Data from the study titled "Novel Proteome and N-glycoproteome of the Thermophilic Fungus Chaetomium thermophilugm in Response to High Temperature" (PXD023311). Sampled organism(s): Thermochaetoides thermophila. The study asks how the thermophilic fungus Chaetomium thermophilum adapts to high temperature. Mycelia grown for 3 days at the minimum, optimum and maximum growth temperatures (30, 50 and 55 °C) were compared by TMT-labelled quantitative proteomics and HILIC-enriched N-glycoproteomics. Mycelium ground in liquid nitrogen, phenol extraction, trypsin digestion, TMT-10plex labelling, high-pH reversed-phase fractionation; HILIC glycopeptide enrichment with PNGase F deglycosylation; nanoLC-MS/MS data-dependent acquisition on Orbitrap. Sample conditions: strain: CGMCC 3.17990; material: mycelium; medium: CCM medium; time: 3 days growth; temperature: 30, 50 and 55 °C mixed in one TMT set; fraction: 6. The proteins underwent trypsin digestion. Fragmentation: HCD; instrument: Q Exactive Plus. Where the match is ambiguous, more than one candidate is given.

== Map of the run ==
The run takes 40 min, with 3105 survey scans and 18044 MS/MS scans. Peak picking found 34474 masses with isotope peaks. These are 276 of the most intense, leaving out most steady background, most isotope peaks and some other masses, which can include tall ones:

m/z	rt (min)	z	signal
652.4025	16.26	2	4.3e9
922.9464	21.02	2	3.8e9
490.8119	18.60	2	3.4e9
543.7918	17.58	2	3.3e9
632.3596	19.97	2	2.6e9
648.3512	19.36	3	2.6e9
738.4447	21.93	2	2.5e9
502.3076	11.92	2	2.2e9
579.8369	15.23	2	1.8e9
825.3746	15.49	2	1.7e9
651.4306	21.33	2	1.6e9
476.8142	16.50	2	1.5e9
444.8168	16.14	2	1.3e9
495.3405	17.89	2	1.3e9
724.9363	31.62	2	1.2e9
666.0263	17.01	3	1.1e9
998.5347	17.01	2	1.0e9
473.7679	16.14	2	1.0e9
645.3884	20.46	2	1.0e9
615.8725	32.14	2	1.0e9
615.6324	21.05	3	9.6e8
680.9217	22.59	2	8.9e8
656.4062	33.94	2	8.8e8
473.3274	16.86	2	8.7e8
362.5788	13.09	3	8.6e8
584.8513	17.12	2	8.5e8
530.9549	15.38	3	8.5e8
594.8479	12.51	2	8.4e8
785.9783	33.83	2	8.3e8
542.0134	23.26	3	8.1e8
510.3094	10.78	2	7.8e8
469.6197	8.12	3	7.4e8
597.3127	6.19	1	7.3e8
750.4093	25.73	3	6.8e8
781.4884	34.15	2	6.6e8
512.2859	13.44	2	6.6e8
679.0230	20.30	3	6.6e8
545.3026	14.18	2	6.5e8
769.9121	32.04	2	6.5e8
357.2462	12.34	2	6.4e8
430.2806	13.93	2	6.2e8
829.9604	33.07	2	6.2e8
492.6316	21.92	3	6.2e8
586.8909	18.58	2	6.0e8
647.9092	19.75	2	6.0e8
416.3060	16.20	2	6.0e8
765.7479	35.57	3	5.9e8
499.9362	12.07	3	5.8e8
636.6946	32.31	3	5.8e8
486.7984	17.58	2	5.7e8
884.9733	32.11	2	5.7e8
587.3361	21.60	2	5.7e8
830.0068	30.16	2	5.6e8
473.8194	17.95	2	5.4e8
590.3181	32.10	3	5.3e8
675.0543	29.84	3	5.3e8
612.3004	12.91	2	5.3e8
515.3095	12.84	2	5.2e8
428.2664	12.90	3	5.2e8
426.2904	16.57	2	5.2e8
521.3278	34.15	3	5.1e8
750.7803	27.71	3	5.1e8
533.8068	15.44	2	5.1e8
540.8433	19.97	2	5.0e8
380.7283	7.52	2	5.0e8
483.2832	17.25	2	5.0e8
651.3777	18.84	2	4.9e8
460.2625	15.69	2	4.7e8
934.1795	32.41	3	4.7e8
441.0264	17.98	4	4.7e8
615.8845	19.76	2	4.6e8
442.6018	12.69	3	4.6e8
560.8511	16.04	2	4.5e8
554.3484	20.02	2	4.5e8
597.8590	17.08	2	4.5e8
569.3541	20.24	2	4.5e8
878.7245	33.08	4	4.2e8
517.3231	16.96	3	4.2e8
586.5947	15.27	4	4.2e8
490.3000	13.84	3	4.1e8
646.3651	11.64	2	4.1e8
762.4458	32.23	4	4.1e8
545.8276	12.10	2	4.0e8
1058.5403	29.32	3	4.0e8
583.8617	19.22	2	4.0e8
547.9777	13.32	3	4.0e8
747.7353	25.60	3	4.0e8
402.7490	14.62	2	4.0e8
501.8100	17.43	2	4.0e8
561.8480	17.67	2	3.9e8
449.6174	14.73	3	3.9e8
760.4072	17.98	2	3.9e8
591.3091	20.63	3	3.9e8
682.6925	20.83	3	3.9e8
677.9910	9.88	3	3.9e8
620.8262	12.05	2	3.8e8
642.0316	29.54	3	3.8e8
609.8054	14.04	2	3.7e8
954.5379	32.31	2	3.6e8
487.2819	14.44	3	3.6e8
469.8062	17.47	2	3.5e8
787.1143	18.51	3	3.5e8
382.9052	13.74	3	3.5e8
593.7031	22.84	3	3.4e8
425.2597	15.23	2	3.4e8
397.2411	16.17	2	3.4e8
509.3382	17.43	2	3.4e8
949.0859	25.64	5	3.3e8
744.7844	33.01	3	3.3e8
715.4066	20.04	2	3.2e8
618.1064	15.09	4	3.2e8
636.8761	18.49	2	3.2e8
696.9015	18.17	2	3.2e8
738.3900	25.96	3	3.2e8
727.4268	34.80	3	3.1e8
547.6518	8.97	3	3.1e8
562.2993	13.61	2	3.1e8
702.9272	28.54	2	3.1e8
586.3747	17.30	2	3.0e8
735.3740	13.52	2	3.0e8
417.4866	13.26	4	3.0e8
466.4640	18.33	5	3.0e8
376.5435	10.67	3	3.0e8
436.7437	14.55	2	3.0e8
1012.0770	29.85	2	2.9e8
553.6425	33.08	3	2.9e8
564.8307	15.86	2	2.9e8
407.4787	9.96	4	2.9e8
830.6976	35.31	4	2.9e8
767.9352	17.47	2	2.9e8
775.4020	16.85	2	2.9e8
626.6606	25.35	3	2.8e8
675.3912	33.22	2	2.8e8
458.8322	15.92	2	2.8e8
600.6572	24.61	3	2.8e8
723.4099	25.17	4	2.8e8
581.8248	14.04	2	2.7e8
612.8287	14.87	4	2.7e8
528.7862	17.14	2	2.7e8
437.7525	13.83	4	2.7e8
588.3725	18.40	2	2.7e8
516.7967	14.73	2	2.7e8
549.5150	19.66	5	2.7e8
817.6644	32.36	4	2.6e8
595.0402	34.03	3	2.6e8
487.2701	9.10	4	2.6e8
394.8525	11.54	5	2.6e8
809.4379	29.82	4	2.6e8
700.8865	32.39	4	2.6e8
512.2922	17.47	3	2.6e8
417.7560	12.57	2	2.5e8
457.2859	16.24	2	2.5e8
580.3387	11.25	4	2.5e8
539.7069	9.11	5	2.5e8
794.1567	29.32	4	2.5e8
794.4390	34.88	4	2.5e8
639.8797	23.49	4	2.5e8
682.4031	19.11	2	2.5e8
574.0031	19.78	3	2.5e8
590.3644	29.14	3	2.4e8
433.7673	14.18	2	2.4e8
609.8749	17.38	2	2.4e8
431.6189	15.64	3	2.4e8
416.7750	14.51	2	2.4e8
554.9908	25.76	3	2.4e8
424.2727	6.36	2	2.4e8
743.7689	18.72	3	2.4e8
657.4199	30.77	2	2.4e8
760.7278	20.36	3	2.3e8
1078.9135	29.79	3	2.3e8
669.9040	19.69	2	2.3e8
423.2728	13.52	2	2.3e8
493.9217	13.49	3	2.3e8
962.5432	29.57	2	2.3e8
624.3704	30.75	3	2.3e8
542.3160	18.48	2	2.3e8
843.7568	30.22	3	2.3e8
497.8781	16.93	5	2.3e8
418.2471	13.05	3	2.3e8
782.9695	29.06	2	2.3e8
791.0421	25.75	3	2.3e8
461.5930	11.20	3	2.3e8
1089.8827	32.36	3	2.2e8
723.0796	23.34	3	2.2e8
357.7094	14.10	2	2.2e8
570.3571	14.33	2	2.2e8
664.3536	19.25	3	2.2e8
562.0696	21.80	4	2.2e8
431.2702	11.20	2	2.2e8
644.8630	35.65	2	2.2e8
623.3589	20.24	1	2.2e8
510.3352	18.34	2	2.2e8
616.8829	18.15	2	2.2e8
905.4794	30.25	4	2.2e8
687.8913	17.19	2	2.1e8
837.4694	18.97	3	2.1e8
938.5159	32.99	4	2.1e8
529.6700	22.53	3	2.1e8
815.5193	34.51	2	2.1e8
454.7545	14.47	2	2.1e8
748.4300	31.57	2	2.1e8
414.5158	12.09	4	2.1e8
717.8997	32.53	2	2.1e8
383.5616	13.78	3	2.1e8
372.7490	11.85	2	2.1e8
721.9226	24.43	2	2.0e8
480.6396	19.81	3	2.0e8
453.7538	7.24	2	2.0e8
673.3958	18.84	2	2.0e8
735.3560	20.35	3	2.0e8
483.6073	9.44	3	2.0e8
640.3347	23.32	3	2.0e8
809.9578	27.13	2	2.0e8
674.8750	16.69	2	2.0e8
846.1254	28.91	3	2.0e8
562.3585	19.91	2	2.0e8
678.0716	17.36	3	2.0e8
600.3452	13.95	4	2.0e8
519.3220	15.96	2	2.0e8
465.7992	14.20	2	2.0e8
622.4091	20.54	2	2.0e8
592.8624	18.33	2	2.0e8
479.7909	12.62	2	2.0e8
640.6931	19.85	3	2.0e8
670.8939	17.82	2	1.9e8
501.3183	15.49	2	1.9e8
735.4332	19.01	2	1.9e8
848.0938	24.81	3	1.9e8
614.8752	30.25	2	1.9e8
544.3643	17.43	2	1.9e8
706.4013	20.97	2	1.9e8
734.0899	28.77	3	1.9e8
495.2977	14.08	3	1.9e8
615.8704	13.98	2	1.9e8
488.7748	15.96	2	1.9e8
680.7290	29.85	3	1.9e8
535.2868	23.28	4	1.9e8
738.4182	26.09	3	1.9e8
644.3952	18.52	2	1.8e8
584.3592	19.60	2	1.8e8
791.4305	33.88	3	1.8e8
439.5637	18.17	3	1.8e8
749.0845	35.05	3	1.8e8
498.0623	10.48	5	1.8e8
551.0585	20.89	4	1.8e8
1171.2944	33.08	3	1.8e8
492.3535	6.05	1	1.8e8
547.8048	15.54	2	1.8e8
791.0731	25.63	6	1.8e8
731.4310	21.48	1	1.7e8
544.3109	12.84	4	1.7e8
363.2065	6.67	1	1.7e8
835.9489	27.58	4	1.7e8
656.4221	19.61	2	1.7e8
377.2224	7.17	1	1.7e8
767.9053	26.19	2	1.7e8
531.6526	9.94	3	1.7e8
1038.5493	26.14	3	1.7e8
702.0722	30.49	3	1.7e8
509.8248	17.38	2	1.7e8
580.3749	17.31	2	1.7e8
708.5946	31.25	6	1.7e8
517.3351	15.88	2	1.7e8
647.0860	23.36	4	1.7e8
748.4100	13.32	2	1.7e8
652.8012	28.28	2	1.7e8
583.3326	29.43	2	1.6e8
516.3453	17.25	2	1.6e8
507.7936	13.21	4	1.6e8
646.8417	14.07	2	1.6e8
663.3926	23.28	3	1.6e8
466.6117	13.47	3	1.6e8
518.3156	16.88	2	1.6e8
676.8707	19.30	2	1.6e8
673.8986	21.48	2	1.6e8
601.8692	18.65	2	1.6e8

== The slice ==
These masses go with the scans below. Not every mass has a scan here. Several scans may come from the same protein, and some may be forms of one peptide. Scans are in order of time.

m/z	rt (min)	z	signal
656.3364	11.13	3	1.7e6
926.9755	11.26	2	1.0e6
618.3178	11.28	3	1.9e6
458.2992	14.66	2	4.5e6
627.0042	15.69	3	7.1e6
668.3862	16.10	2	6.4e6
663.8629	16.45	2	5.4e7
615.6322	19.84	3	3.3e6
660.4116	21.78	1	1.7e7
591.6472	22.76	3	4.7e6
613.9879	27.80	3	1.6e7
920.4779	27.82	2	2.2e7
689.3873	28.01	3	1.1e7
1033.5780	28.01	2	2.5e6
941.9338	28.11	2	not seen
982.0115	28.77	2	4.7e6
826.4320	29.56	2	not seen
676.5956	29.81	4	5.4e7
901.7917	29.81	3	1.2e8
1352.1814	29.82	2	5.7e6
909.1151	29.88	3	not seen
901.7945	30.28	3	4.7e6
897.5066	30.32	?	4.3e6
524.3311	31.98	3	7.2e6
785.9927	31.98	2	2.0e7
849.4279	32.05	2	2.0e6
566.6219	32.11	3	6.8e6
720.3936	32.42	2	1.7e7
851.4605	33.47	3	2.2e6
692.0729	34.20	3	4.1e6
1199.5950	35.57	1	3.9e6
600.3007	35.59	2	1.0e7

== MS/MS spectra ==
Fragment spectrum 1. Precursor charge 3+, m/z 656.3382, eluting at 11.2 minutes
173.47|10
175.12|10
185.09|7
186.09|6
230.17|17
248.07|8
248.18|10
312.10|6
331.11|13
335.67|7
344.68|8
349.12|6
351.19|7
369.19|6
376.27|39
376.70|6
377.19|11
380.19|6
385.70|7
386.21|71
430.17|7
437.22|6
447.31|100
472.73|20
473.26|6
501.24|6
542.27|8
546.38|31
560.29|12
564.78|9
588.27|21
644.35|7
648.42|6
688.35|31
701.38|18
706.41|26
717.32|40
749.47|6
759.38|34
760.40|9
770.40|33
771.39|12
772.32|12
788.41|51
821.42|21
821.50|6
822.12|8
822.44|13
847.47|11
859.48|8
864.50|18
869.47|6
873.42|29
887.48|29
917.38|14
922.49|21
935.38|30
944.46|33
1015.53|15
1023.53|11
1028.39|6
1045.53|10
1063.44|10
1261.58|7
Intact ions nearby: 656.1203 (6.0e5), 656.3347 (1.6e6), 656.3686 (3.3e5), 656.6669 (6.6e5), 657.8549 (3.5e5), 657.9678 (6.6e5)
Annotation:
  376.27 y1 +K(tmt)
  447.31 y2 +A
  546.38 y3 +V
  706.41 y4 +C(cam)
  922.49 y6 +TD
  1023.53 y7 +T
  473.26 b2 +(tmt)-NE
  560.29 b3 +S
  688.35 b4 +Q
  759.38 b5 +A
  873.42 b6 +N
  944.46 b7 +A
  1261.58 b10 +TTD
  542.27 b3-18
  230.17 whole tag
Likeliest peptide: (tmt)-NESQANATTDC(cam)VAK(tmt)
Posterior probability: 90%
From: Uncharacterized protein (CTHT_0053570, G0SDZ7, Chaetomium thermophilum)

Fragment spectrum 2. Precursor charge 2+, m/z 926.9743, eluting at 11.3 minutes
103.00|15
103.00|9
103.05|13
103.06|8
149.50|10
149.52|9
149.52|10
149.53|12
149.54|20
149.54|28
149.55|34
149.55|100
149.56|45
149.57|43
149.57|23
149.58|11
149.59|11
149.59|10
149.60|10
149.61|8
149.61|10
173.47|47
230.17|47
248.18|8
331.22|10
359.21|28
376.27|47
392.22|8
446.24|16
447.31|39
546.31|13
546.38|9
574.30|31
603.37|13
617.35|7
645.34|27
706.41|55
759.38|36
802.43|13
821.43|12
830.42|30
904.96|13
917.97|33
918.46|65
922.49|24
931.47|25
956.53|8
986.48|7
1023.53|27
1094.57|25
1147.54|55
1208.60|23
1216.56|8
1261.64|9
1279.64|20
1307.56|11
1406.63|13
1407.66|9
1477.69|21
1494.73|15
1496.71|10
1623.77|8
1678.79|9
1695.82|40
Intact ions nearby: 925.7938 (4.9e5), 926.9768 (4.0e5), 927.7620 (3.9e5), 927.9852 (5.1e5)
Against scan 1, the neutral mass is about 114.06 Da lighter. Recurring here: scan 1's y1, y2, y3, y4, y6 and y7. Shifted by that mass: scan 1's b6 to 759.38 (b5 here), b7 to 830.42 (b6 here), b10 to 1147.54 (b9 here).
Annotation:
  376.27 y1 +K(tmt)
  447.31 y2 +A
  546.38 y3 +V
  706.41 y4 +C(cam)
  821.43 y5 +D
  922.49 y6 +T
  1023.53 y7 +T
  1094.57 y8 +A
  1208.60 y9 +N
  1279.64 y10 +A
  1494.73 y12 +SQ
  359.21 b1 +(tmt)-E
  446.24 b2 +S
  574.30 b3 +Q
  645.34 b4 +A
  759.38 b5 +N
  830.42 b6 +A
  931.47 b7 +T
  1147.54 b9 +TD
  1307.56 b10 +C(cam)
  1406.63 b11 +V
  1477.69 b12 +A
  1261.64 y10-18
  331.22 a1
  546.31 a3
  617.35 a4
  802.43 a6
  917.97 prec-18^2
  918.46 prec-17^2
  230.17 whole tag
Likeliest peptide: (tmt)-ESQANATTDC(cam)VAK(tmt)
Posterior probability: 99%
From: Uncharacterized protein (CTHT_0053570, G0SDZ7, Chaetomium thermophilum)

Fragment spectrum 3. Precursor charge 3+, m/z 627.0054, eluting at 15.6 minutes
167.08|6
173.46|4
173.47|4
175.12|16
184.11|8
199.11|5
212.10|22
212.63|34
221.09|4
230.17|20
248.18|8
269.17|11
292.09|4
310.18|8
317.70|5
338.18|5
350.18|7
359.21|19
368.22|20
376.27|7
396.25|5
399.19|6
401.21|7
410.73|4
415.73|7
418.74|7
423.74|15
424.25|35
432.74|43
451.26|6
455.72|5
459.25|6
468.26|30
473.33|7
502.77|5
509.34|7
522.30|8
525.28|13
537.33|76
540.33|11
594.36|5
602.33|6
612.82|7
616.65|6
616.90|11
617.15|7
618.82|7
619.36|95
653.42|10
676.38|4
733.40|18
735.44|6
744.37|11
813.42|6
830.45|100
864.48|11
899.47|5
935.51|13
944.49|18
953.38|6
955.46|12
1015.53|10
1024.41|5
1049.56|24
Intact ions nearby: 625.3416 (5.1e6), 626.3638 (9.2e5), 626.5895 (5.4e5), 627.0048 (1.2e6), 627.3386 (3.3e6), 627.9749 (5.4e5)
Annotation:
  175.12 y1 +R
  338.18 y2 +Y
  451.26 y3 +L
  522.30 y4 +A
  619.36 y5 +P
  310.18 y5^2
  733.40 y6 +N
  830.45 y7 +P
  415.73 y7^2
  944.49 y8 +N
  1015.53 y9 +A
  424.25 b1 +(tmt)-H(cam)
  212.63 b1^2
  537.33 b2 +L
  269.17 b2^2
  317.70 b3^2 +P
  368.22 b4^2 +T
  864.48 b5 +E
  432.74 b5^2
  935.51 b6 +A
  468.26 b6^2
  1049.56 b7 +N
  525.28 b7^2
  602.33 y5-17
  813.42 y7-17
  359.21 b4-18^2
  423.74 b5-18^2
  459.25 b6-18^2
  396.25 a1
  509.34 a2
  184.11 int(NP-28)
  199.11 int(PT)
  212.10 int(NP)
  399.19 int(PTEA)
  230.17 whole tag
Likeliest peptide: (tmt)-H(cam)LPTEANPNPALYR
Posterior probability: 90%
From: 60S ribosomal protein L20 (CTHT_0056900, G0SCE2, Chaetomium thermophilum)

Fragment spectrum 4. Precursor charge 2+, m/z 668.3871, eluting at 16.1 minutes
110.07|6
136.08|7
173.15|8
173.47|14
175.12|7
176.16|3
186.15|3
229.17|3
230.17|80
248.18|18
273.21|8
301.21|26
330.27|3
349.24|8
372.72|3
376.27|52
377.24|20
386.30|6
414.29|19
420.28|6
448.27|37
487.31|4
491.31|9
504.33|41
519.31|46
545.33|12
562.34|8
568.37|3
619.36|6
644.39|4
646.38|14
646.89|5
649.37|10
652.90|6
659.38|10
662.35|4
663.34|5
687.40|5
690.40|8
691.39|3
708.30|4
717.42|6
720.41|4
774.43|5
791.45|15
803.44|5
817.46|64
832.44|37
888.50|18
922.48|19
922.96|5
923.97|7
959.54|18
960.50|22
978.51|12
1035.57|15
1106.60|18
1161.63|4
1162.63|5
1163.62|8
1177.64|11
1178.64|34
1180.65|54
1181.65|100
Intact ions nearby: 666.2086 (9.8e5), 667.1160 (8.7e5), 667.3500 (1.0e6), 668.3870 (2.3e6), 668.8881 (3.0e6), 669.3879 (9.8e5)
Annotation:
  376.27 y1 +K(tmt)
  504.33 y2 +Q
  619.36 y3 +D
  690.40 y4 +A
  791.45 y5 +T
  922.48 y6 +M
  1035.57 y7 +L
  301.21 b1 +(tmt)-A
  414.29 b2 +L
  545.33 b3 +M
  646.38 b4 +T
  717.42 b5 +A
  832.44 b6 +D
  960.50 b7 +Q
  487.31 y2-17
  273.21 a1
  386.30 a2
  659.38 prec-18^2
  230.17 whole tag
Likeliest peptide: (tmt)-ALMTADQK(tmt)
Posterior probability: 99%
From: MAGE domain-containing protein (CTHT_0012190, G0S134, Chaetomium thermophilum)

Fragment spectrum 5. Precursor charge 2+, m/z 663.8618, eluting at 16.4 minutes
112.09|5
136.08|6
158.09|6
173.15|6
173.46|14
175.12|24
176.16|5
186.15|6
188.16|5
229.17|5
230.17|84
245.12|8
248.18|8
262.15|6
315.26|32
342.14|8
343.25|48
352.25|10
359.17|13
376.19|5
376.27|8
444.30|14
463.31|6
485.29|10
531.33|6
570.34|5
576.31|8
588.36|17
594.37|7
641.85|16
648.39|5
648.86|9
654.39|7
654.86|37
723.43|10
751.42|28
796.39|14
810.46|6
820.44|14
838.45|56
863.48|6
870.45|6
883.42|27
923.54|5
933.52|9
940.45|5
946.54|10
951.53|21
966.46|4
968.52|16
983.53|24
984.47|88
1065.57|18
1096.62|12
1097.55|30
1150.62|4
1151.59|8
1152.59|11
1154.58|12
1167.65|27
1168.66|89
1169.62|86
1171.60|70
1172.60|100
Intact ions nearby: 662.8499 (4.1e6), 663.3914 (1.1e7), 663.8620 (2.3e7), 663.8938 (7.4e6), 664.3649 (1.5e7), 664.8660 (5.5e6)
Annotation:
  175.12 y1 +R
  262.15 y2 +S
  376.19 y3 +N
  576.31 y5 +SI
  796.39 y7 +GY
  883.42 y8 +S
  984.47 y9 +T
  343.25 b1 +(tmt)-L
  444.30 b2 +T
  531.33 b3 +S
  588.36 b4 +G
  751.42 b5 +Y
  838.45 b6 +S
  951.53 b7 +I
  1065.57 b8 +N
  158.09 y1-17
  245.12 y2-17
  359.17 y3-17
  966.46 y9-18
  570.34 b4-18
  820.44 b6-18
  933.52 b7-18
  315.26 a1
  723.43 a5
  810.46 a6
  923.54 a7
  654.86 prec-18^2
  112.09 imm R-17
  136.08 imm Y
  230.17 whole tag
Likeliest peptide: (tmt)-LTSGYSINSR
Posterior probability: 99%
From: Putative proteasome protein (CTHT_0010260, G0S0J7, Chaetomium thermophilum)

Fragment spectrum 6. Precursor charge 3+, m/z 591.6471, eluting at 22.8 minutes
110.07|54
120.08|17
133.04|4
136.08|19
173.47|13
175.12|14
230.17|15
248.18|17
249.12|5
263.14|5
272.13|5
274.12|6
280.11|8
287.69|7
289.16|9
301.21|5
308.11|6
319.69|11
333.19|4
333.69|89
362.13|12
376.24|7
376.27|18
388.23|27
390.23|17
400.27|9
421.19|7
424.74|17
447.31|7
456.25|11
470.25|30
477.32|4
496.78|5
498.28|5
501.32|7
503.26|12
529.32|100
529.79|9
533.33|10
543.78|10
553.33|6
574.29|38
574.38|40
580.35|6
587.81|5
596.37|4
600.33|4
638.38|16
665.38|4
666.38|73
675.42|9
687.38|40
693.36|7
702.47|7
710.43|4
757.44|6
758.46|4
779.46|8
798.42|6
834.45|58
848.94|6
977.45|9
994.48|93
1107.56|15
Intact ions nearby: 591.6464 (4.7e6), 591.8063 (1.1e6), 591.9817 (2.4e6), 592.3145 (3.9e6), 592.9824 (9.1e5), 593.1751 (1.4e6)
Annotation:
  175.12 y1 +R
  289.16 y2 +N
  388.23 y3 +V
  503.26 y4 +D
  574.29 y5 +A
  687.38 y6 +L
  834.45 y7 +F
  994.48 y8 +C(cam)
  1107.56 y9 +I
  301.21 b1 +(tmt)-A
  400.27 b2 +V
  529.32 b3 +E
  666.38 b4 +H
  333.69 b4^2
  779.46 b5 +I
  390.23 b5^2
  470.25 b6^2 +C(cam)
  543.78 b7^2 +F
  600.33 b8^2 +L
  693.36 b10^2 +AD
  272.13 y2-17
  977.45 y8-17
  501.32 a3
  638.38 a4
  274.12 int(IC(cam))
  280.11 int(C(cam)F-28)
  308.11 int(C(cam)F)
  421.19 int(IC(cam)F)
  110.07 imm H
  120.08 imm F
  133.04 imm C(cam)
  230.17 whole tag
Likeliest peptide: (tmt)-AVEHIC(cam)FLADVNR
Posterior probability: 99%
From: Elongator complex protein 1 (CTHT_0013680, G0S1I1, Chaetomium thermophilum)

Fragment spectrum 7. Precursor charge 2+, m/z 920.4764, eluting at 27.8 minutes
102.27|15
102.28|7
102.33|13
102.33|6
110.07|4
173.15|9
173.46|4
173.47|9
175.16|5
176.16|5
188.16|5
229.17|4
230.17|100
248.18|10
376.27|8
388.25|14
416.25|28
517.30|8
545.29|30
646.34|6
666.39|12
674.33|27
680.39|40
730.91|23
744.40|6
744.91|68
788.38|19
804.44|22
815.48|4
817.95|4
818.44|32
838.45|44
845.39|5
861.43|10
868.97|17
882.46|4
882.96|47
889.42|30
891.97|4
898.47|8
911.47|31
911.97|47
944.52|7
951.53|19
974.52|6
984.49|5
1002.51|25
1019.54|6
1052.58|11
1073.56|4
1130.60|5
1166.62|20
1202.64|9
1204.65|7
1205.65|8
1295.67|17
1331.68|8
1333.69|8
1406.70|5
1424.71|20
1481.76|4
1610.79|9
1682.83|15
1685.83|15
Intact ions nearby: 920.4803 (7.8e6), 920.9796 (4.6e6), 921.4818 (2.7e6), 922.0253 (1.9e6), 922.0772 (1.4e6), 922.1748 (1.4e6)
Annotation:
  838.45 y5
  951.53 y6 +I
  1052.58 y7 +T
  1166.62 y8 +N
  1295.67 y9 +E
  1424.71 y10 +E
  416.25 b1 +(tmt)-W
  545.29 b2 +E
  674.33 b3 +E
  788.38 b4 +N
  889.42 b5 +T
  1002.51 b6 +I
  680.39 b7^2 +K(tmt)
  744.91 b8^2 +E
  818.44 b9^2 +F
  882.96 b10^2 +E
  1406.70 y10-18
  984.49 b6-18
  388.25 a1
  517.30 a2
  646.34 a3
  861.43 a5
  974.52 a6
  911.47 prec-18^2
  911.97 prec-17^2
  230.17 whole tag
Likeliest peptide: (tmt)-WEENTIK(tmt)EFEG
Posterior probability: 99%
From: ATP citrate synthase (CTHT_0015970, G0S248, Chaetomium thermophilum)

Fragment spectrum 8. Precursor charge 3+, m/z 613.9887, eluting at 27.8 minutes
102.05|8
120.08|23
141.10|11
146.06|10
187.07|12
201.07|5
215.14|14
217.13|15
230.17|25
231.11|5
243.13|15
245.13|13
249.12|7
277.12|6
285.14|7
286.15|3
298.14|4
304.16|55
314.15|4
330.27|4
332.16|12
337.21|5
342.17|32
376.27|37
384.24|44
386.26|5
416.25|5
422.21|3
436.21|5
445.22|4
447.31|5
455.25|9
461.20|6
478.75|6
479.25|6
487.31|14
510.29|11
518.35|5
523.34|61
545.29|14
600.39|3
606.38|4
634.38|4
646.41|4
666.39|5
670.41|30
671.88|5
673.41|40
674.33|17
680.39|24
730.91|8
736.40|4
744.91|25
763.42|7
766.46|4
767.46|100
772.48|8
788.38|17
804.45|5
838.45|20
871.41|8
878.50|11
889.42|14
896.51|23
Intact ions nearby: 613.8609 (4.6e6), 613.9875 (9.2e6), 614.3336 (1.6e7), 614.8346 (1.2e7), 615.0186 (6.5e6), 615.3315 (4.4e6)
The same neutral mass as scan 7, at another charge and at about the same time. Recurring here: that scan's b1, b2, b3, b4, b5, b7^2, b8^2 and y5.
Annotation:
  838.45 y5
  416.25 b1 +(tmt)-W
  545.29 b2 +E
  674.33 b3 +E
  788.38 b4 +N
  889.42 b5 +T
  680.39 b7^2 +IK(tmt)
  744.91 b8^2 +E
  187.07 y2-18
  871.41 b5-18
  671.88 b7-17^2
  736.40 b8-17^2
  600.39 int(IK(tmt)E)
  634.38 int(K(tmt)EF)
  763.42 int(K(tmt)EFE)
  102.05 imm E
  120.08 imm F
  230.17 whole tag
Likeliest peptide: (tmt)-WEENTIK(tmt)EFEG
Posterior probability: 99%
From: ATP citrate synthase (CTHT_0015970, G0S248, Chaetomium thermophilum)

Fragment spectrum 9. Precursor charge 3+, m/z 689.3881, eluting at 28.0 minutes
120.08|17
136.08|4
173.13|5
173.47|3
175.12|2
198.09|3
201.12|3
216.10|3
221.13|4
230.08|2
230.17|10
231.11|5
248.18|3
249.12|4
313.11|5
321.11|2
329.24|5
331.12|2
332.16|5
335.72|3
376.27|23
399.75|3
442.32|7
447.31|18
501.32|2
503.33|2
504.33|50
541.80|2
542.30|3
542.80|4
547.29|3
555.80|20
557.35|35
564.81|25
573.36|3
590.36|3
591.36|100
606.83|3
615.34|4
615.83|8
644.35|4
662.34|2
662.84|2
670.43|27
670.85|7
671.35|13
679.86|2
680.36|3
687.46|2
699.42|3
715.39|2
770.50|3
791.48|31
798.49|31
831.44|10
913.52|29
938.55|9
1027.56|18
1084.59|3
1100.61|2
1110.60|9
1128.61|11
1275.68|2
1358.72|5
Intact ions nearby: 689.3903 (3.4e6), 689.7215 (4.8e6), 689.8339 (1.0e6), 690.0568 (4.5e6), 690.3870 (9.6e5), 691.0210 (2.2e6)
Annotation:
  376.27 y1 +K(tmt)
  447.31 y2 +A
  504.33 y3 +G
  591.36 y4 +S
  791.48 y6 +TV
  938.55 y7 +F
  329.24 b1 +(tmt)-V
  442.32 b2 +L
  557.35 b3 +D
  670.43 b4 +L
  798.49 b5 +Q
  913.52 b6 +D
  1027.56 b7 +N
  1128.61 b8 +T
  1275.68 b9 +F
  573.36 y4-18
  1110.60 b8-18
  1358.72 b10-18
  770.50 a5
  1100.61 a8
  173.13 int(TV-28)
  198.09 int(NT-18)
  201.12 int(TV)
  216.10 int(NT)
  221.13 int(TF-28)
  230.08 int(DN)
  231.11 int(TF-18)
  249.12 int(TF)
  313.11 int(DNT-18)
  331.12 int(DNT)
  120.08 imm F
  230.17 whole tag
Likeliest peptide: (tmt)-VLDLQDNTFTVSGAK(tmt)
Posterior probability: 99%
From: Putative GTPase activating protein (CTHT_0054710, G0SBT4, Chaetomium thermophilum)

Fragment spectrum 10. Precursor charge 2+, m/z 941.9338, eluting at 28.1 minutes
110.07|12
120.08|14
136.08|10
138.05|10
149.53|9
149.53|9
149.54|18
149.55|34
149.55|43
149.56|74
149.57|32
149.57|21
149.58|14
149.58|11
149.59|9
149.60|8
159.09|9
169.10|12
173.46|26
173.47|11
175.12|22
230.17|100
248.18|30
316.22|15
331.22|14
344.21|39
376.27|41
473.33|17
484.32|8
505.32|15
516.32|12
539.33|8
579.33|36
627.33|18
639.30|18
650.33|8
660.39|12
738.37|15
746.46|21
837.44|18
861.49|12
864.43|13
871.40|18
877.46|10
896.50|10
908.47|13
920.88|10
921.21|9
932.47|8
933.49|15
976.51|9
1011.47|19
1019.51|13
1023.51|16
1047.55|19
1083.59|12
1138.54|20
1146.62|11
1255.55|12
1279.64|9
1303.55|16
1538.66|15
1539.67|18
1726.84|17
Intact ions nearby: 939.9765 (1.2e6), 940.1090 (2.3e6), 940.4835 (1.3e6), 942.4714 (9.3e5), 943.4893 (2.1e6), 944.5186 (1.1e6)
Annotation:
  175.12 y1 +R
  579.33 y5
  1011.47 y8 +MWD
  1255.55 y10 +ED
  1538.66 y13 +PAD
  344.21 b1 +(tmt)-N
  627.33 b4 +PAD
  871.40 b6 +ED
  1303.55 b9 +MWD
  738.37 b5-18
  316.22 a1
  120.08 imm F
  159.09 imm W
  230.17 whole tag
  1539.67 y13 M+1
Likeliest peptide: (tmt)-NPADEDMWDFGTVR with an M+1 precursor
Posterior probability: 65%
From: non-specific serine/threonine protein kinase (CTHT_0055820, G0SC39, Chaetomium thermophilum), if the peptide is right

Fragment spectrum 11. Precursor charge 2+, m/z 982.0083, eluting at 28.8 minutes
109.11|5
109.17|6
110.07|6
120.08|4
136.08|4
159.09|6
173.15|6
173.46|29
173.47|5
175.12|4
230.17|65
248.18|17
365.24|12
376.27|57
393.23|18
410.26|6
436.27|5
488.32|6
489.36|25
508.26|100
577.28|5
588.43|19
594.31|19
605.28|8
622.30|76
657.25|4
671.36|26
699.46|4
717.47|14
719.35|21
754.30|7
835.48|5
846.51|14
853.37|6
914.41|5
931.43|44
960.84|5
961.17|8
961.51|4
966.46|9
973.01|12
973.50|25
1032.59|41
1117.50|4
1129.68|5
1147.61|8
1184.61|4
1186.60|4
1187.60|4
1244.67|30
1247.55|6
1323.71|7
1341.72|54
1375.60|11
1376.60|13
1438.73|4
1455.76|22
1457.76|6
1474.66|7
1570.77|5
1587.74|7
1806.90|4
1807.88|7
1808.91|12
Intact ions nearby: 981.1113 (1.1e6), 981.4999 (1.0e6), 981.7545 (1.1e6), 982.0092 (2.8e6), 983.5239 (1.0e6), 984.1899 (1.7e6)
Annotation:
  376.27 y1 +K(tmt)
  489.36 y2 +I
  588.43 y3 +V
  717.47 y4 +E
  846.51 y5 +E
  1032.59 y6 +W
  1147.61 y7 +D
  1244.67 y8 +P
  1341.72 y9 +P
  671.36 y9^2
  1455.76 y10 +N
  393.23 b1 +(tmt)-Y
  508.26 b2 +D
  622.30 b3 +N
  719.35 b4 +P
  931.43 b6 +PD
  1117.50 b7 +W
  1375.60 b9 +EE
  1474.66 b10 +V
  1587.74 b11 +I
  699.46 y4-18
  1323.71 y9-18
  1438.73 y10-17
  605.28 b3-17
  914.41 b6-17
  365.24 a1
  594.31 a3
  973.01 prec-18^2
  973.50 prec-17^2
  657.25 int(PDWEE)
  754.30 int(PPDWEE)
  136.08 imm Y
  159.09 imm W
  230.17 whole tag
  1376.60 b9 M+1
Likeliest peptide: (tmt)-YDNPPDWEEVIK(tmt)
Posterior probability: 99%
From: Translation initiation factor RLI1 (RLI1, G0SEV9, Chaetomium thermophilum)

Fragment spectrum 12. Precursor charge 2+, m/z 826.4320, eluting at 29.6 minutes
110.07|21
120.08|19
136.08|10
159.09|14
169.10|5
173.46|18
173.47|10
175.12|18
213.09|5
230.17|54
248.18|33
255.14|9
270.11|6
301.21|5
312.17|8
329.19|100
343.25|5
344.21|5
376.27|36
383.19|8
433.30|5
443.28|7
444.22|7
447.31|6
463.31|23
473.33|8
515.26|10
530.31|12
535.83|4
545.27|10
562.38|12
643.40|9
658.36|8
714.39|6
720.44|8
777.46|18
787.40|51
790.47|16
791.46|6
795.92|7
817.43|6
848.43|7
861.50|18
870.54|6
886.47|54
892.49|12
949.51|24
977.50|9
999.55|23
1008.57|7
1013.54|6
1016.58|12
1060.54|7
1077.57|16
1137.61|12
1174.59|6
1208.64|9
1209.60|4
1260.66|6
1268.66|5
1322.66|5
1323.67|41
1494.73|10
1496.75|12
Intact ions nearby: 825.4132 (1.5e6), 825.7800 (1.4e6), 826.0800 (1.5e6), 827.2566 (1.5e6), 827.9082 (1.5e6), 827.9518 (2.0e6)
Annotation:
  175.12 y1 +R
  329.19 y3 +GP
  444.22 y4 +N(deam)
  515.26 y5 +A
  1209.60 y11
  344.21 b2 +(tmt)-GG
  443.28 b3 +V
  530.31 b4 +S
  643.40 b5 +L
  790.47 b6 +F
  861.50 b7 +A
  1008.57 b8 +F
  1137.61 b9 +E
  1208.64 b10 +A
  1323.67 b11 +N(deam)
  255.14 y2-17
  312.17 y3-17
  817.43 prec-18^2
  270.11 int(N(deam)GP)
  120.08 imm F
  230.17 whole tag
Likeliest peptide: (tmt)-GGVSLFAFEAN(deam)GPR
Posterior probability: 99%
From: Elongator complex protein 1 (CTHT_0013680, G0S1I1, Chaetomium thermophilum)

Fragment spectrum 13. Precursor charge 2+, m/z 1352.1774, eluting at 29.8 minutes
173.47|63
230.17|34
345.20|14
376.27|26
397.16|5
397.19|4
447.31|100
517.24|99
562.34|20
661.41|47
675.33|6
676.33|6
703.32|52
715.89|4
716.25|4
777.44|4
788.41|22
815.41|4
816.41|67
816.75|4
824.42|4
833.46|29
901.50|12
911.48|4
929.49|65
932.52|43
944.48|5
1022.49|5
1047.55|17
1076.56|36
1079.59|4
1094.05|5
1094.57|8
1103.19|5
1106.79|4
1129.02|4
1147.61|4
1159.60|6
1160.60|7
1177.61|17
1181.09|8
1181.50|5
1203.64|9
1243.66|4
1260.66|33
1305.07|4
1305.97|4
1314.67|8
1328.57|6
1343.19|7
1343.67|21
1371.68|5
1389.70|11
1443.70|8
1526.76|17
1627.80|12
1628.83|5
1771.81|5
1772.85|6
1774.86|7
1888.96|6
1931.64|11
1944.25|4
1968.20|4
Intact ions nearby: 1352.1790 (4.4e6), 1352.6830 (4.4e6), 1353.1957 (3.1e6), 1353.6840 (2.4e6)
Annotation:
  376.27 y1 +K(tmt)
  447.31 y2 +A
  562.34 y3 +D
  661.41 y4 +V
  833.46 y6 +GD
  932.52 y7 +V
  1047.55 y8 +D
  1203.64 y10 +GV
  1260.66 y11 +G
  1389.70 y12 +E
  1526.76 y13 +H
  1627.80 y14 +T
  1774.86 y15 +F
  944.48 y16^2 +L
  345.20 b1 +(tmt)-D
  517.24 b3 +GD
  703.32 b4 +W
  816.41 b5 +I
  929.49 b6 +L
  1076.56 b7 +F
  1177.61 b8 +T
  1314.67 b9 +H
  1443.70 b10 +E
  1129.02 b19^2
  911.48 b6-18
  1159.60 b8-18
  675.33 a4
  788.41 a5
  901.50 a6
  1343.19 prec-18^2
  1343.67 prec-17^2
  230.17 whole tag
  1160.60 b8-18 M+1
Likeliest peptide: (tmt)-DGDWILFTHEGGVDVGDVDAK(tmt)
Posterior probability: 99%
From: ATP citrate synthase (CTHT_0015970, G0S248, Chaetomium thermophilum)

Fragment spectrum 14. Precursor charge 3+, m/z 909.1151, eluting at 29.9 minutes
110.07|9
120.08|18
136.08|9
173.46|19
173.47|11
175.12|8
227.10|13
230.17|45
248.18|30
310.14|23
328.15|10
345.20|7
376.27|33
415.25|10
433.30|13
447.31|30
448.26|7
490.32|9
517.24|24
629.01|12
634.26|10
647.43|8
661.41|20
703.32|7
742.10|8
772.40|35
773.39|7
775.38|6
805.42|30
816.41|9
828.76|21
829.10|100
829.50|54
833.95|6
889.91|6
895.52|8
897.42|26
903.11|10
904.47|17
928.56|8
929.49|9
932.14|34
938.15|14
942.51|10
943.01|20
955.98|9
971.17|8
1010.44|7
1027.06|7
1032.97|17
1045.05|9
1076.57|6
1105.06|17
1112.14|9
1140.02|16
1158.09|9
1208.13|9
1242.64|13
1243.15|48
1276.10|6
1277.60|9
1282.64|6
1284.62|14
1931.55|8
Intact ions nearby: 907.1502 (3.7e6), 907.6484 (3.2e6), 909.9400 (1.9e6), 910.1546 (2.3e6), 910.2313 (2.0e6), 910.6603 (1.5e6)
Against scan 13, this peptide measures about 21.98 Da heavier. Shared peaks include scan 13's b1, b3, b4, b5, b6, y1, y2 and y4. Shifted by that mass, divided by the ion's charge: scan 13's b19^2 to 1140.02, y11 to 1282.64.
Annotation:
  376.27 y1 +K(tmt)
  447.31 y2 +A
  661.41 y4 +VD
  1282.64 y11
  1105.06 y18^2
  775.38 y19^3 +D
  345.20 b1 +(tmt)-D
  517.24 b3 +GD
  703.32 b4 +W
  816.41 b5 +I
  929.49 b6 +L
  897.42 b14^2
  1032.97 b17^2 +VGD
  1140.02 b19^2 +VD
  903.11 prec-18^3
  110.07 imm H
  120.08 imm F
  230.17 whole tag
Likeliest peptide: (tmt)-DGDWILFTHEGGVDVGDVDAK(tmt) and a sodium ion in place of a proton (+21.982 Da), position not fixed by the fragments
Posterior probability: 90%
From: ATP citrate synthase (CTHT_0015970, G0S248, Chaetomium thermophilum)

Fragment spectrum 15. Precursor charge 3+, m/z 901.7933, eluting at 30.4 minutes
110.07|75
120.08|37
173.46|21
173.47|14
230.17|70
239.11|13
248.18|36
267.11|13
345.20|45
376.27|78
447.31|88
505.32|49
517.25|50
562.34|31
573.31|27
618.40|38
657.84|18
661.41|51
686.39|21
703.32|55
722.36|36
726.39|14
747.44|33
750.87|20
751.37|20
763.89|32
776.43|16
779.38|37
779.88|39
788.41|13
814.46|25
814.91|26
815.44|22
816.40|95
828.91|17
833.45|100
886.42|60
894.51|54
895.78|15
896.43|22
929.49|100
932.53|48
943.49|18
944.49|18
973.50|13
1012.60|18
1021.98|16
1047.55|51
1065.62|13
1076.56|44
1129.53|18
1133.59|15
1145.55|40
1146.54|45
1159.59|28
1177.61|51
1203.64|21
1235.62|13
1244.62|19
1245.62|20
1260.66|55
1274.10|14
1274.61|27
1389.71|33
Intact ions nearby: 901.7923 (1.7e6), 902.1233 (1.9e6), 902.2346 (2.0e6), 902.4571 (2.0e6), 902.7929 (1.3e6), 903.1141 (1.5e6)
The same neutral mass as scan 13, at another charge. The peaks in common include scan 13's y4, y6, y7, y8, y10, y11, y12 and y16^2.
Annotation:
  376.27 y1 +K(tmt)
  447.31 y2 +A
  562.34 y3 +D
  661.41 y4 +V
  776.43 y5 +D
  833.45 y6 +G
  932.53 y7 +V
  1047.55 y8 +D
  1203.64 y10 +GV
  1260.66 y11 +G
  1389.71 y12 +E
  763.89 y13^2 +H
  944.49 y16^2 +LFT
  345.20 b1 +(tmt)-D
  517.25 b3 +GD
  703.32 b4 +W
  816.40 b5 +I
  929.49 b6 +L
  1076.56 b7 +F
  1177.61 b8 +T
  657.84 b9^2 +H
  722.36 b10^2 +E
  750.87 b11^2 +G
  779.38 b12^2 +G
  828.91 b13^2 +V
  886.42 b14^2 +D
  1021.98 b17^2 +VGD
  815.44 y6-18
  1159.59 b8-18
  788.41 a5
  895.78 prec-18^3
  239.11 int(TH)
  267.11 int(HE)
  110.07 imm H
  120.08 imm F
  230.17 whole tag
  751.37 b11^2 M+1
  779.88 b12^2 M+1
Likeliest peptide: (tmt)-DGDWILFTHEGGVDVGDVDAK(tmt)
Posterior probability: 99%
From: ATP citrate synthase (CTHT_0015970, G0S248, Chaetomium thermophilum)

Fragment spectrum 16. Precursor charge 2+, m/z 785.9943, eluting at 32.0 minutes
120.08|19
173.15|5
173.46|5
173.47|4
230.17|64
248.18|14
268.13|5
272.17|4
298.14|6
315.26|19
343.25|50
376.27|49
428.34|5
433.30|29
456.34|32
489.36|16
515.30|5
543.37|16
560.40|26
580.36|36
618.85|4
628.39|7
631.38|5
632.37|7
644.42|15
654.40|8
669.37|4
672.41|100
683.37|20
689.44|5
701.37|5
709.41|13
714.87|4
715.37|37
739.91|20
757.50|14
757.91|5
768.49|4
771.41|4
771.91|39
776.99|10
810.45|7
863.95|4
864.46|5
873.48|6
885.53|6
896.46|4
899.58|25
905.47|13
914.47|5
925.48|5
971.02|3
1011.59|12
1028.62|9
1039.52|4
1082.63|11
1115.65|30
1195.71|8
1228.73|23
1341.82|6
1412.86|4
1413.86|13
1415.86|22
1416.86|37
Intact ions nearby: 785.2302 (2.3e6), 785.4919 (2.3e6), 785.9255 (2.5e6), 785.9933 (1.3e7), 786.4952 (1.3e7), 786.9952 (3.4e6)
Annotation:
  376.27 y1 +K(tmt)
  489.36 y2 +L
  560.40 y3 +A
  689.44 y4 +E
  899.58 y6 +IP
  1028.62 y7 +E
  1115.65 y8 +S
  1228.73 y9 +L
  343.25 b1 +(tmt)-L
  456.34 b2 +L
  543.37 b3 +S
  672.41 b4 +E
  1011.59 b7 +IPE
  1082.63 b8 +A
  1195.71 b9 +L
  768.49 y5-18
  654.40 b4-18
  315.26 a1
  428.34 a2
  644.42 a4
  776.99 prec-18^2
  298.14 int(PEA)
  230.17 whole tag
Likeliest peptide: (tmt)-LLSEIPEALK(tmt)
Posterior probability: 99%
From: Putative GTPase activating protein (CTHT_0054710, G0SBT4, Chaetomium thermophilum)

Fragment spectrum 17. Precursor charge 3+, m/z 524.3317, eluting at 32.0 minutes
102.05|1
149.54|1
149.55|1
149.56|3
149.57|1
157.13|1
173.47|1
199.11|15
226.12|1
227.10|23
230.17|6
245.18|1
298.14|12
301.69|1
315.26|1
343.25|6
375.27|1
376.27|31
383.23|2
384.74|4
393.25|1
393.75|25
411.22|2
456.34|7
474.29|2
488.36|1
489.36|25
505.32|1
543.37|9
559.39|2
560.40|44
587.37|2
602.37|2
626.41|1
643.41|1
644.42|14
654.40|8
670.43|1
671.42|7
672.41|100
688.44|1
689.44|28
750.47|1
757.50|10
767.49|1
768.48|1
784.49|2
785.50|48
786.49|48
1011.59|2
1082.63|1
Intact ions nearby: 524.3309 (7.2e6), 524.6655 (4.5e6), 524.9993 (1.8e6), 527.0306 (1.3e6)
Same neutral mass as scan 16, in a different charge state and at about the same time. Shared peaks include that scan's b3, b4, b7, b8, y1, y2, y3 and y4.
Annotation:
  376.27 y1 +K(tmt)
  489.36 y2 +L
  245.18 y2^2
  560.40 y3 +A
  689.44 y4 +E
  786.49 y5 +P
  393.75 y5^2
  343.25 b1 +(tmt)-L
  456.34 b2 +L
  543.37 b3 +S
  672.41 b4 +E
  785.50 b5 +I
  1011.59 b7 +PE
  1082.63 b8 +A
  671.42 y4-18
  768.48 y5-18
  384.74 y5-18^2
  654.40 b4-18
  767.49 b5-18
  315.26 a1
  644.42 a4
  757.50 a5
  199.11 int(PE-28)
  227.10 int(PE)
  298.14 int(PEA)
  411.22 int(IPEA)
  102.05 imm E
  230.17 whole tag
Likeliest peptide: (tmt)-LLSEIPEALK(tmt)
Posterior probability: 99%
From: Putative GTPase activating protein (CTHT_0054710, G0SBT4, Chaetomium thermophilum)

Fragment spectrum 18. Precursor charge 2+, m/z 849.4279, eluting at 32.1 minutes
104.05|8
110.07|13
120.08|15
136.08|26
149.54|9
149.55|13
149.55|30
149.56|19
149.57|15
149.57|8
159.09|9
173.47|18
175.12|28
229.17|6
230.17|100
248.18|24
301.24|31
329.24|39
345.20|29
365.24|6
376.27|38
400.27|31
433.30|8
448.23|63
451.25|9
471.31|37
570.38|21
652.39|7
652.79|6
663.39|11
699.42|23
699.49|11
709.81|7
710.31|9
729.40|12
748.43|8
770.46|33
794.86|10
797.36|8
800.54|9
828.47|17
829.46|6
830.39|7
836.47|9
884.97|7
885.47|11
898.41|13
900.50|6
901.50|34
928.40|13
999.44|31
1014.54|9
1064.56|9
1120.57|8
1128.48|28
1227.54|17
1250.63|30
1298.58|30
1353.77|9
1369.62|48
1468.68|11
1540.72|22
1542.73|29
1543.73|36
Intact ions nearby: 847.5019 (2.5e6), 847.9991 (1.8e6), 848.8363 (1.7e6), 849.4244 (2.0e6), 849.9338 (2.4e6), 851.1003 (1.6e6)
Annotation:
  175.12 y1 +R
  448.23 y4 +MAA
  797.36 y7 +YAD
  928.40 y8 +M
  999.44 y9 +A
  1128.48 y10 +E
  1227.54 y11 +V
  1298.58 y12 +A
  1369.62 y13 +A
  329.24 b1 +(tmt)-V
  400.27 b2 +A
  471.31 b3 +A
  570.38 b4 +V
  699.42 b5 +E
  770.46 b6 +A
  901.50 b7 +M
  1064.56 b8 +Y
  1250.63 b10 +AD
  301.24 a1
  104.05 imm M
  136.08 imm Y
  230.17 whole tag
Likeliest peptide: (tmt)-VAAVEAMYADMAAR
Posterior probability: 99%
From: 60S ribosomal protein L20 (CTHT_0056900, G0SCE2, Chaetomium thermophilum)

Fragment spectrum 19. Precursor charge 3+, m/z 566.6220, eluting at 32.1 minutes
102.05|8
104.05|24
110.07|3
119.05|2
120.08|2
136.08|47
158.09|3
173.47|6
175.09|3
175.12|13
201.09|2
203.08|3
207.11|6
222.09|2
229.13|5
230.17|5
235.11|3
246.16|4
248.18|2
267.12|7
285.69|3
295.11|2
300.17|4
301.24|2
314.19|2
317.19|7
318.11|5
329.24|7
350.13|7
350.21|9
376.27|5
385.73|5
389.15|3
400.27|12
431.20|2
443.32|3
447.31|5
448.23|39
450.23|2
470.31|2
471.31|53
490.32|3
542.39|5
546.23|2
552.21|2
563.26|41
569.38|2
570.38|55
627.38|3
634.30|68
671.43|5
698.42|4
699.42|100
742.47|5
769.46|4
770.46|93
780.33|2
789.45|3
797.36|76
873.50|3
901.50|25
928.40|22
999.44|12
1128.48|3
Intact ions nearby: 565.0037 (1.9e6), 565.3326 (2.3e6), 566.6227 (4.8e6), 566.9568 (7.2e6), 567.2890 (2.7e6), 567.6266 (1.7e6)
Same neutral mass as scan 18, in a different charge state and at about the same time. The peaks in common include scan 18's b6, b7, y1, y4, y7, y8, y9 and y10.
Annotation:
  175.12 y1 +R
  246.16 y2 +A
  317.19 y3 +A
  448.23 y4 +M
  563.26 y5 +D
  634.30 y6 +A
  797.36 y7 +Y
  928.40 y8 +M
  999.44 y9 +A
  1128.48 y10 +E
  329.24 b1 +(tmt)-V
  400.27 b2 +A
  471.31 b3 +A
  570.38 b4 +V
  699.42 b5 +E
  770.46 b6 +A
  901.50 b7 +M
  158.09 y1-17
  229.13 y2-17
  300.17 y3-17
  431.20 y4-17
  546.23 y5-17
  780.33 y7-17
  301.24 a1
  443.32 a3
  542.39 a4
  671.43 a5
  742.47 a6
  873.50 a7
  175.09 int(AM-28)
  201.09 int(EA)
  203.08 int(AM)
  207.11 int(YA-28)
  235.11 int(YA)
  267.12 int(MY-28)
  295.11 int(MY)
  318.11 int(ADM)
  350.13 int(YAD)
  389.15 int(ADMA)
  102.05 imm E
  104.05 imm M
  136.08 imm Y
  230.17 whole tag
Likeliest peptide: (tmt)-VAAVEAMYADMAAR
Posterior probability: 99%
From: 60S ribosomal protein L20 (CTHT_0056900, G0SCE2, Chaetomium thermophilum)

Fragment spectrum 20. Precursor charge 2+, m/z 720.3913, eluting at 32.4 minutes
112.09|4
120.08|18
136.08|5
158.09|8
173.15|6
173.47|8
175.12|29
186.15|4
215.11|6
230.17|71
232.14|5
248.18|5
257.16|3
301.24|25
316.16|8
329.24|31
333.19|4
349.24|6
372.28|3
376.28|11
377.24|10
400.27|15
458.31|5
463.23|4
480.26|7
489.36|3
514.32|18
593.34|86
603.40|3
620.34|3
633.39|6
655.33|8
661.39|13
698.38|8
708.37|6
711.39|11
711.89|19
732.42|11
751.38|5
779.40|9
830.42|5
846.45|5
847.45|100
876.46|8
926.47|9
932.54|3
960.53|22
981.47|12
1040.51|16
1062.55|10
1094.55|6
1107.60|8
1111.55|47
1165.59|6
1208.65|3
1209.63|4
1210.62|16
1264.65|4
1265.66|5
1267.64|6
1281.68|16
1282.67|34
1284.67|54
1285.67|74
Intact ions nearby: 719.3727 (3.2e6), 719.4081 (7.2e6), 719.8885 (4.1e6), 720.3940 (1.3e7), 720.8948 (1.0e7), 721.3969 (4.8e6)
Annotation:
  175.12 y1 +R
  232.14 y2 +G
  333.19 y3 +T
  480.26 y4 +F
  593.34 y5 +I
  708.37 y6 +D
  779.40 y7 +A
  926.47 y8 +F
  1040.51 y9 +N
  1111.55 y10 +A
  329.24 b1 +(tmt)-V
  400.27 b2 +A
  514.32 b3 +N
  661.39 b4 +F
  732.42 b5 +A
  847.45 b6 +D
  960.53 b7 +I
  1107.60 b8 +F
  1208.65 b9 +T
  1265.66 b10 +G
  158.09 y1-17
  215.11 y2-17
  316.16 y3-17
  463.23 y4-17
  830.42 b6-17
  301.24 a1
  372.28 a2
  633.39 a4
  932.54 a7
  711.39 prec-18^2
  711.89 prec-17^2
  112.09 imm R-17
  120.08 imm F
  230.17 whole tag
Likeliest peptide: (tmt)-VANFADIFTGR
Posterior probability: 99%
From: Putative GTPase activating protein (CTHT_0054710, G0SBT4, Chaetomium thermophilum)

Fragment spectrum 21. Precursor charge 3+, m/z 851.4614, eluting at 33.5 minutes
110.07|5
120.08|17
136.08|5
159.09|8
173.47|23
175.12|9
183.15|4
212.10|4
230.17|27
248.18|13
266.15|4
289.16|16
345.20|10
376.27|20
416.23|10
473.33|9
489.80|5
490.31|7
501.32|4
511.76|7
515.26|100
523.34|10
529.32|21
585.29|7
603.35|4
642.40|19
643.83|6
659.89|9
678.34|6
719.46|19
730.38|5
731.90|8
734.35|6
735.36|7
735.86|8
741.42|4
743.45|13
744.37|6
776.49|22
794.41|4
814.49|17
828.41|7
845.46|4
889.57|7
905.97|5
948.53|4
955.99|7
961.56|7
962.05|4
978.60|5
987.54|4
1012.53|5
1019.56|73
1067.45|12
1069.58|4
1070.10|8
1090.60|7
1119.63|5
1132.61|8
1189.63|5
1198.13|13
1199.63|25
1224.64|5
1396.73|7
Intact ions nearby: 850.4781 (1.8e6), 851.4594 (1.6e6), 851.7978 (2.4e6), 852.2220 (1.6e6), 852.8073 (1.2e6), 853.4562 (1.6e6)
Annotation:
  175.12 y1 +R
  289.16 y2 +N
  515.26 y4 +PE
  987.54 y6 +K(tmt)D
  731.90 y11^2
  955.99 y15^2
  1012.53 y16^2 +I
  345.20 b1 +(tmt)-D
  416.23 b2 +A
  529.32 b3 +L
  642.40 b4 +I
  743.45 b5 +T
  814.49 b6 +A
  961.56 b7 +F
  1090.60 b8 +E
  962.05 b14^2
  1019.56 b15^2 +D
  1132.61 b17^2 +PE
  1189.63 b18^2 +N
  501.32 a3
  845.46 prec-18^3
  120.08 imm F
  230.17 whole tag
Likeliest peptide: (tmt)-DALITAFESGAFLK(tmt)DPENR
Posterior probability: 99%
From: ER membrane protein complex subunit 3 (CTHT_0009180, G0S090, Chaetomium thermophilum)

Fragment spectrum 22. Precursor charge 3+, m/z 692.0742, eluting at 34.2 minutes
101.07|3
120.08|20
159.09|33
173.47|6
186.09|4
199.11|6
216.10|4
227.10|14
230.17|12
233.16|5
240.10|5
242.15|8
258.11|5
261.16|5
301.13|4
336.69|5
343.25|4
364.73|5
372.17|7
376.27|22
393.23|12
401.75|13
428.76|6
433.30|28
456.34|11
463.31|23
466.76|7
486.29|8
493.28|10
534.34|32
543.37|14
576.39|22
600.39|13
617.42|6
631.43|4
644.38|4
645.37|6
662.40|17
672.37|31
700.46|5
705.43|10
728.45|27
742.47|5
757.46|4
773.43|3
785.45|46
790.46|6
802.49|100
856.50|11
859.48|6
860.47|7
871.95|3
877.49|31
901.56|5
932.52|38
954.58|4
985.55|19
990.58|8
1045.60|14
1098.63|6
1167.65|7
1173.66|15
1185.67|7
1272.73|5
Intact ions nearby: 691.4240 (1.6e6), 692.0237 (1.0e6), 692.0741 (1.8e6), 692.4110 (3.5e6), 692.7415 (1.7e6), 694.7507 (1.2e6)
Annotation:
  376.27 y1 +K(tmt)
  463.31 y2 +S
  576.39 y3 +I
  705.43 y4 +E
  802.49 y5 +P
  401.75 y5^2
  901.56 y6 +V
  486.29 b3 +(tmt)-AGQ
  672.37 b4 +W
  785.45 b5 +L
  932.52 b6 +F
  1045.60 b7 +L
  1173.66 b8 +Q
  1272.73 b9 +V
  757.46 a5
  186.09 int(GQ)
  199.11 int(PE-28)
  227.10 int(PE)
  233.16 int(LF-28)
  242.15 int(LQ)
  261.16 int(LF)
  372.17 int(GQW)
  101.07 imm Q
  120.08 imm F
  159.09 imm W
  230.17 whole tag
Likeliest peptide: (tmt)-AGQWLFLQVPEISK(tmt)
Posterior probability: 99%
From: Putative FAD binding protein (CTHT_0058680, G0SCX2, Chaetomium thermophilum)

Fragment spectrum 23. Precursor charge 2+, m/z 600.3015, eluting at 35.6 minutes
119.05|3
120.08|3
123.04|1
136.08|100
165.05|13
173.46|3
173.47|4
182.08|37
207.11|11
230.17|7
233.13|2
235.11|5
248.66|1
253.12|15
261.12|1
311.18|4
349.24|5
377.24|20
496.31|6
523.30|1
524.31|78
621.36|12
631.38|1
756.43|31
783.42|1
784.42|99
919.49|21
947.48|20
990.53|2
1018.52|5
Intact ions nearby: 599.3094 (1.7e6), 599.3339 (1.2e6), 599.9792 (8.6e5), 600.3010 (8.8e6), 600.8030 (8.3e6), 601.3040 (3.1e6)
Annotation:
  182.08 y1 +Y
  253.12 y2 +A
  377.24 b1 +(tmt)-F
  524.31 b2 +F
  621.36 b3 +P
  784.42 b4 +Y
  947.48 b5 +Y
  1018.52 b6 +A
  235.11 y2-18
  349.24 a1
  496.31 a2
  756.43 a4
  919.49 a5
  990.53 a6
  233.13 int(PY-28)
  261.12 int(PY)
  120.08 imm F
  136.08 imm Y
  230.17 whole tag
Likeliest peptide: (tmt)-FFPYYAY
Posterior probability: 99%
From: Putative proteasome protein (CTHT_0010260, G0S0J7, Chaetomium thermophilum)

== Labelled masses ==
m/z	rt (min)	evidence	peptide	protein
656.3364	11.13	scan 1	(tmt)-NESQANATTDC(cam)VAK(tmt)	Uncharacterized protein (G0SDZ7)
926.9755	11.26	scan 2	(tmt)-ESQANATTDC(cam)VAK(tmt)	Uncharacterized protein (G0SDZ7)
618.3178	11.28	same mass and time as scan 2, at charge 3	(tmt)-ESQANATTDC(cam)VAK(tmt)	Uncharacterized protein (G0SDZ7)
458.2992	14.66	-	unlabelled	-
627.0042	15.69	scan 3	(tmt)-H(cam)LPTEANPNPALYR	60S ribosomal protein L20 (G0SCE2)
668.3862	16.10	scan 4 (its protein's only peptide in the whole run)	(tmt)-ALMTADQK(tmt)	MAGE domain-containing protein (G0S134) (rests on one peptide)
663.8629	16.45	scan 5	(tmt)-LTSGYSINSR	Putative proteasome protein (G0S0J7)
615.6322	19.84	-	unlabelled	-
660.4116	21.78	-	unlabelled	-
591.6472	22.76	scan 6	(tmt)-AVEHIC(cam)FLADVNR	Elongator complex protein 1 (G0S1I1)
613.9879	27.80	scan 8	(tmt)-WEENTIK(tmt)EFEG	ATP citrate synthase (G0S248)
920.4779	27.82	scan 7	(tmt)-WEENTIK(tmt)EFEG	ATP citrate synthase (G0S248)
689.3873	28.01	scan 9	(tmt)-VLDLQDNTFTVSGAK(tmt)	Putative GTPase activating protein (G0SBT4)
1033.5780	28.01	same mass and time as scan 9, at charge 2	(tmt)-VLDLQDNTFTVSGAK(tmt)	Putative GTPase activating protein (G0SBT4)
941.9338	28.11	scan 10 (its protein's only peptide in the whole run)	(tmt)-NPADEDMWDFGTVR with an M+1 precursor (uncertain)	non-specific serine/threonine protein kinase (G0SC39), if the peptide is right (rests on one peptide)
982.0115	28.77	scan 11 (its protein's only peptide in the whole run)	(tmt)-YDNPPDWEEVIK(tmt)	RLI1 (rests on one peptide)
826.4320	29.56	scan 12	(tmt)-GGVSLFAFEAN(deam)GPR	Elongator complex protein 1 (G0S1I1)
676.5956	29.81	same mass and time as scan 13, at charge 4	(tmt)-DGDWILFTHEGGVDVGDVDAK(tmt)	ATP citrate synthase (G0S248)
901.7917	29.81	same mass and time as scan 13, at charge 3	(tmt)-DGDWILFTHEGGVDVGDVDAK(tmt)	ATP citrate synthase (G0S248)
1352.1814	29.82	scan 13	(tmt)-DGDWILFTHEGGVDVGDVDAK(tmt)	ATP citrate synthase (G0S248)
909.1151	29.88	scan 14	(tmt)-DGDWILFTHEGGVDVGDVDAK(tmt), carrying a sodium ion in place of a proton (+21.982 Da) at an undetermined site	ATP citrate synthase (G0S248)
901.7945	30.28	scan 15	(tmt)-DGDWILFTHEGGVDVGDVDAK(tmt)	ATP citrate synthase (G0S248)
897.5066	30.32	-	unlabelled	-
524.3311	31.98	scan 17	(tmt)-LLSEIPEALK(tmt)	Putative GTPase activating protein (G0SBT4)
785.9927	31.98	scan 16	(tmt)-LLSEIPEALK(tmt)	Putative GTPase activating protein (G0SBT4)
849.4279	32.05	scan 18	(tmt)-VAAVEAMYADMAAR	60S ribosomal protein L20 (G0SCE2)
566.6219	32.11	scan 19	(tmt)-VAAVEAMYADMAAR	60S ribosomal protein L20 (G0SCE2)
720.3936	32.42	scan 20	(tmt)-VANFADIFTGR	Putative GTPase activating protein (G0SBT4)
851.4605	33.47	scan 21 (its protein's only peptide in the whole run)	(tmt)-DALITAFESGAFLK(tmt)DPENR	ER membrane protein complex subunit 3 (G0S090) (rests on one peptide)
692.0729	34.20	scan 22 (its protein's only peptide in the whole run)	(tmt)-AGQWLFLQVPEISK(tmt)	Putative FAD binding protein (G0SCX2) (rests on one peptide)
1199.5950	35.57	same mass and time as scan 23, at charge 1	(tmt)-FFPYYAY	Putative proteasome protein (G0S0J7)
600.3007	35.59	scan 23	(tmt)-FFPYYAY	Putative proteasome protein (G0S0J7)

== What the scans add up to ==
- Scans 1 and 2: 2 peptides of Uncharacterized protein (CTHT_0053570, G0SDZ7, Chaetomium thermophilum). These scans cover residues 61-74 of its 195 residues.
- Scans 3, 18 and 19: 2 peptides of 60S ribosomal protein L20 (CTHT_0056900, G0SCE2, Chaetomium thermophilum). These scans cover residues 13-26 and 100-113 of its 174 residues.
- Scans 5 and 23: 2 peptides of Putative proteasome protein (CTHT_0010260, G0S0J7, Chaetomium thermophilum). These scans cover residues 62-71 and 142-148 of its 265 residues.
- Scans 6 and 12: 2 peptides of Elongator complex protein 1 (CTHT_0013680, G0S1I1, Chaetomium thermophilum). These scans cover residues 473-486 and 857-869 of its 1329 residues.
- Scans 7, 8, 13, 14 and 15: 2 peptides of ATP citrate synthase (CTHT_0015970, G0S248, Chaetomium thermophilum). These scans cover residues 147-167 and 479-489 of its 489 residues.
- Scans 9, 16, 17 and 20: 3 peptides of Putative GTPase activating protein (CTHT_0054710, G0SBT4, Chaetomium thermophilum). These scans cover residues 66-86 and 227-241 of its 423 residues.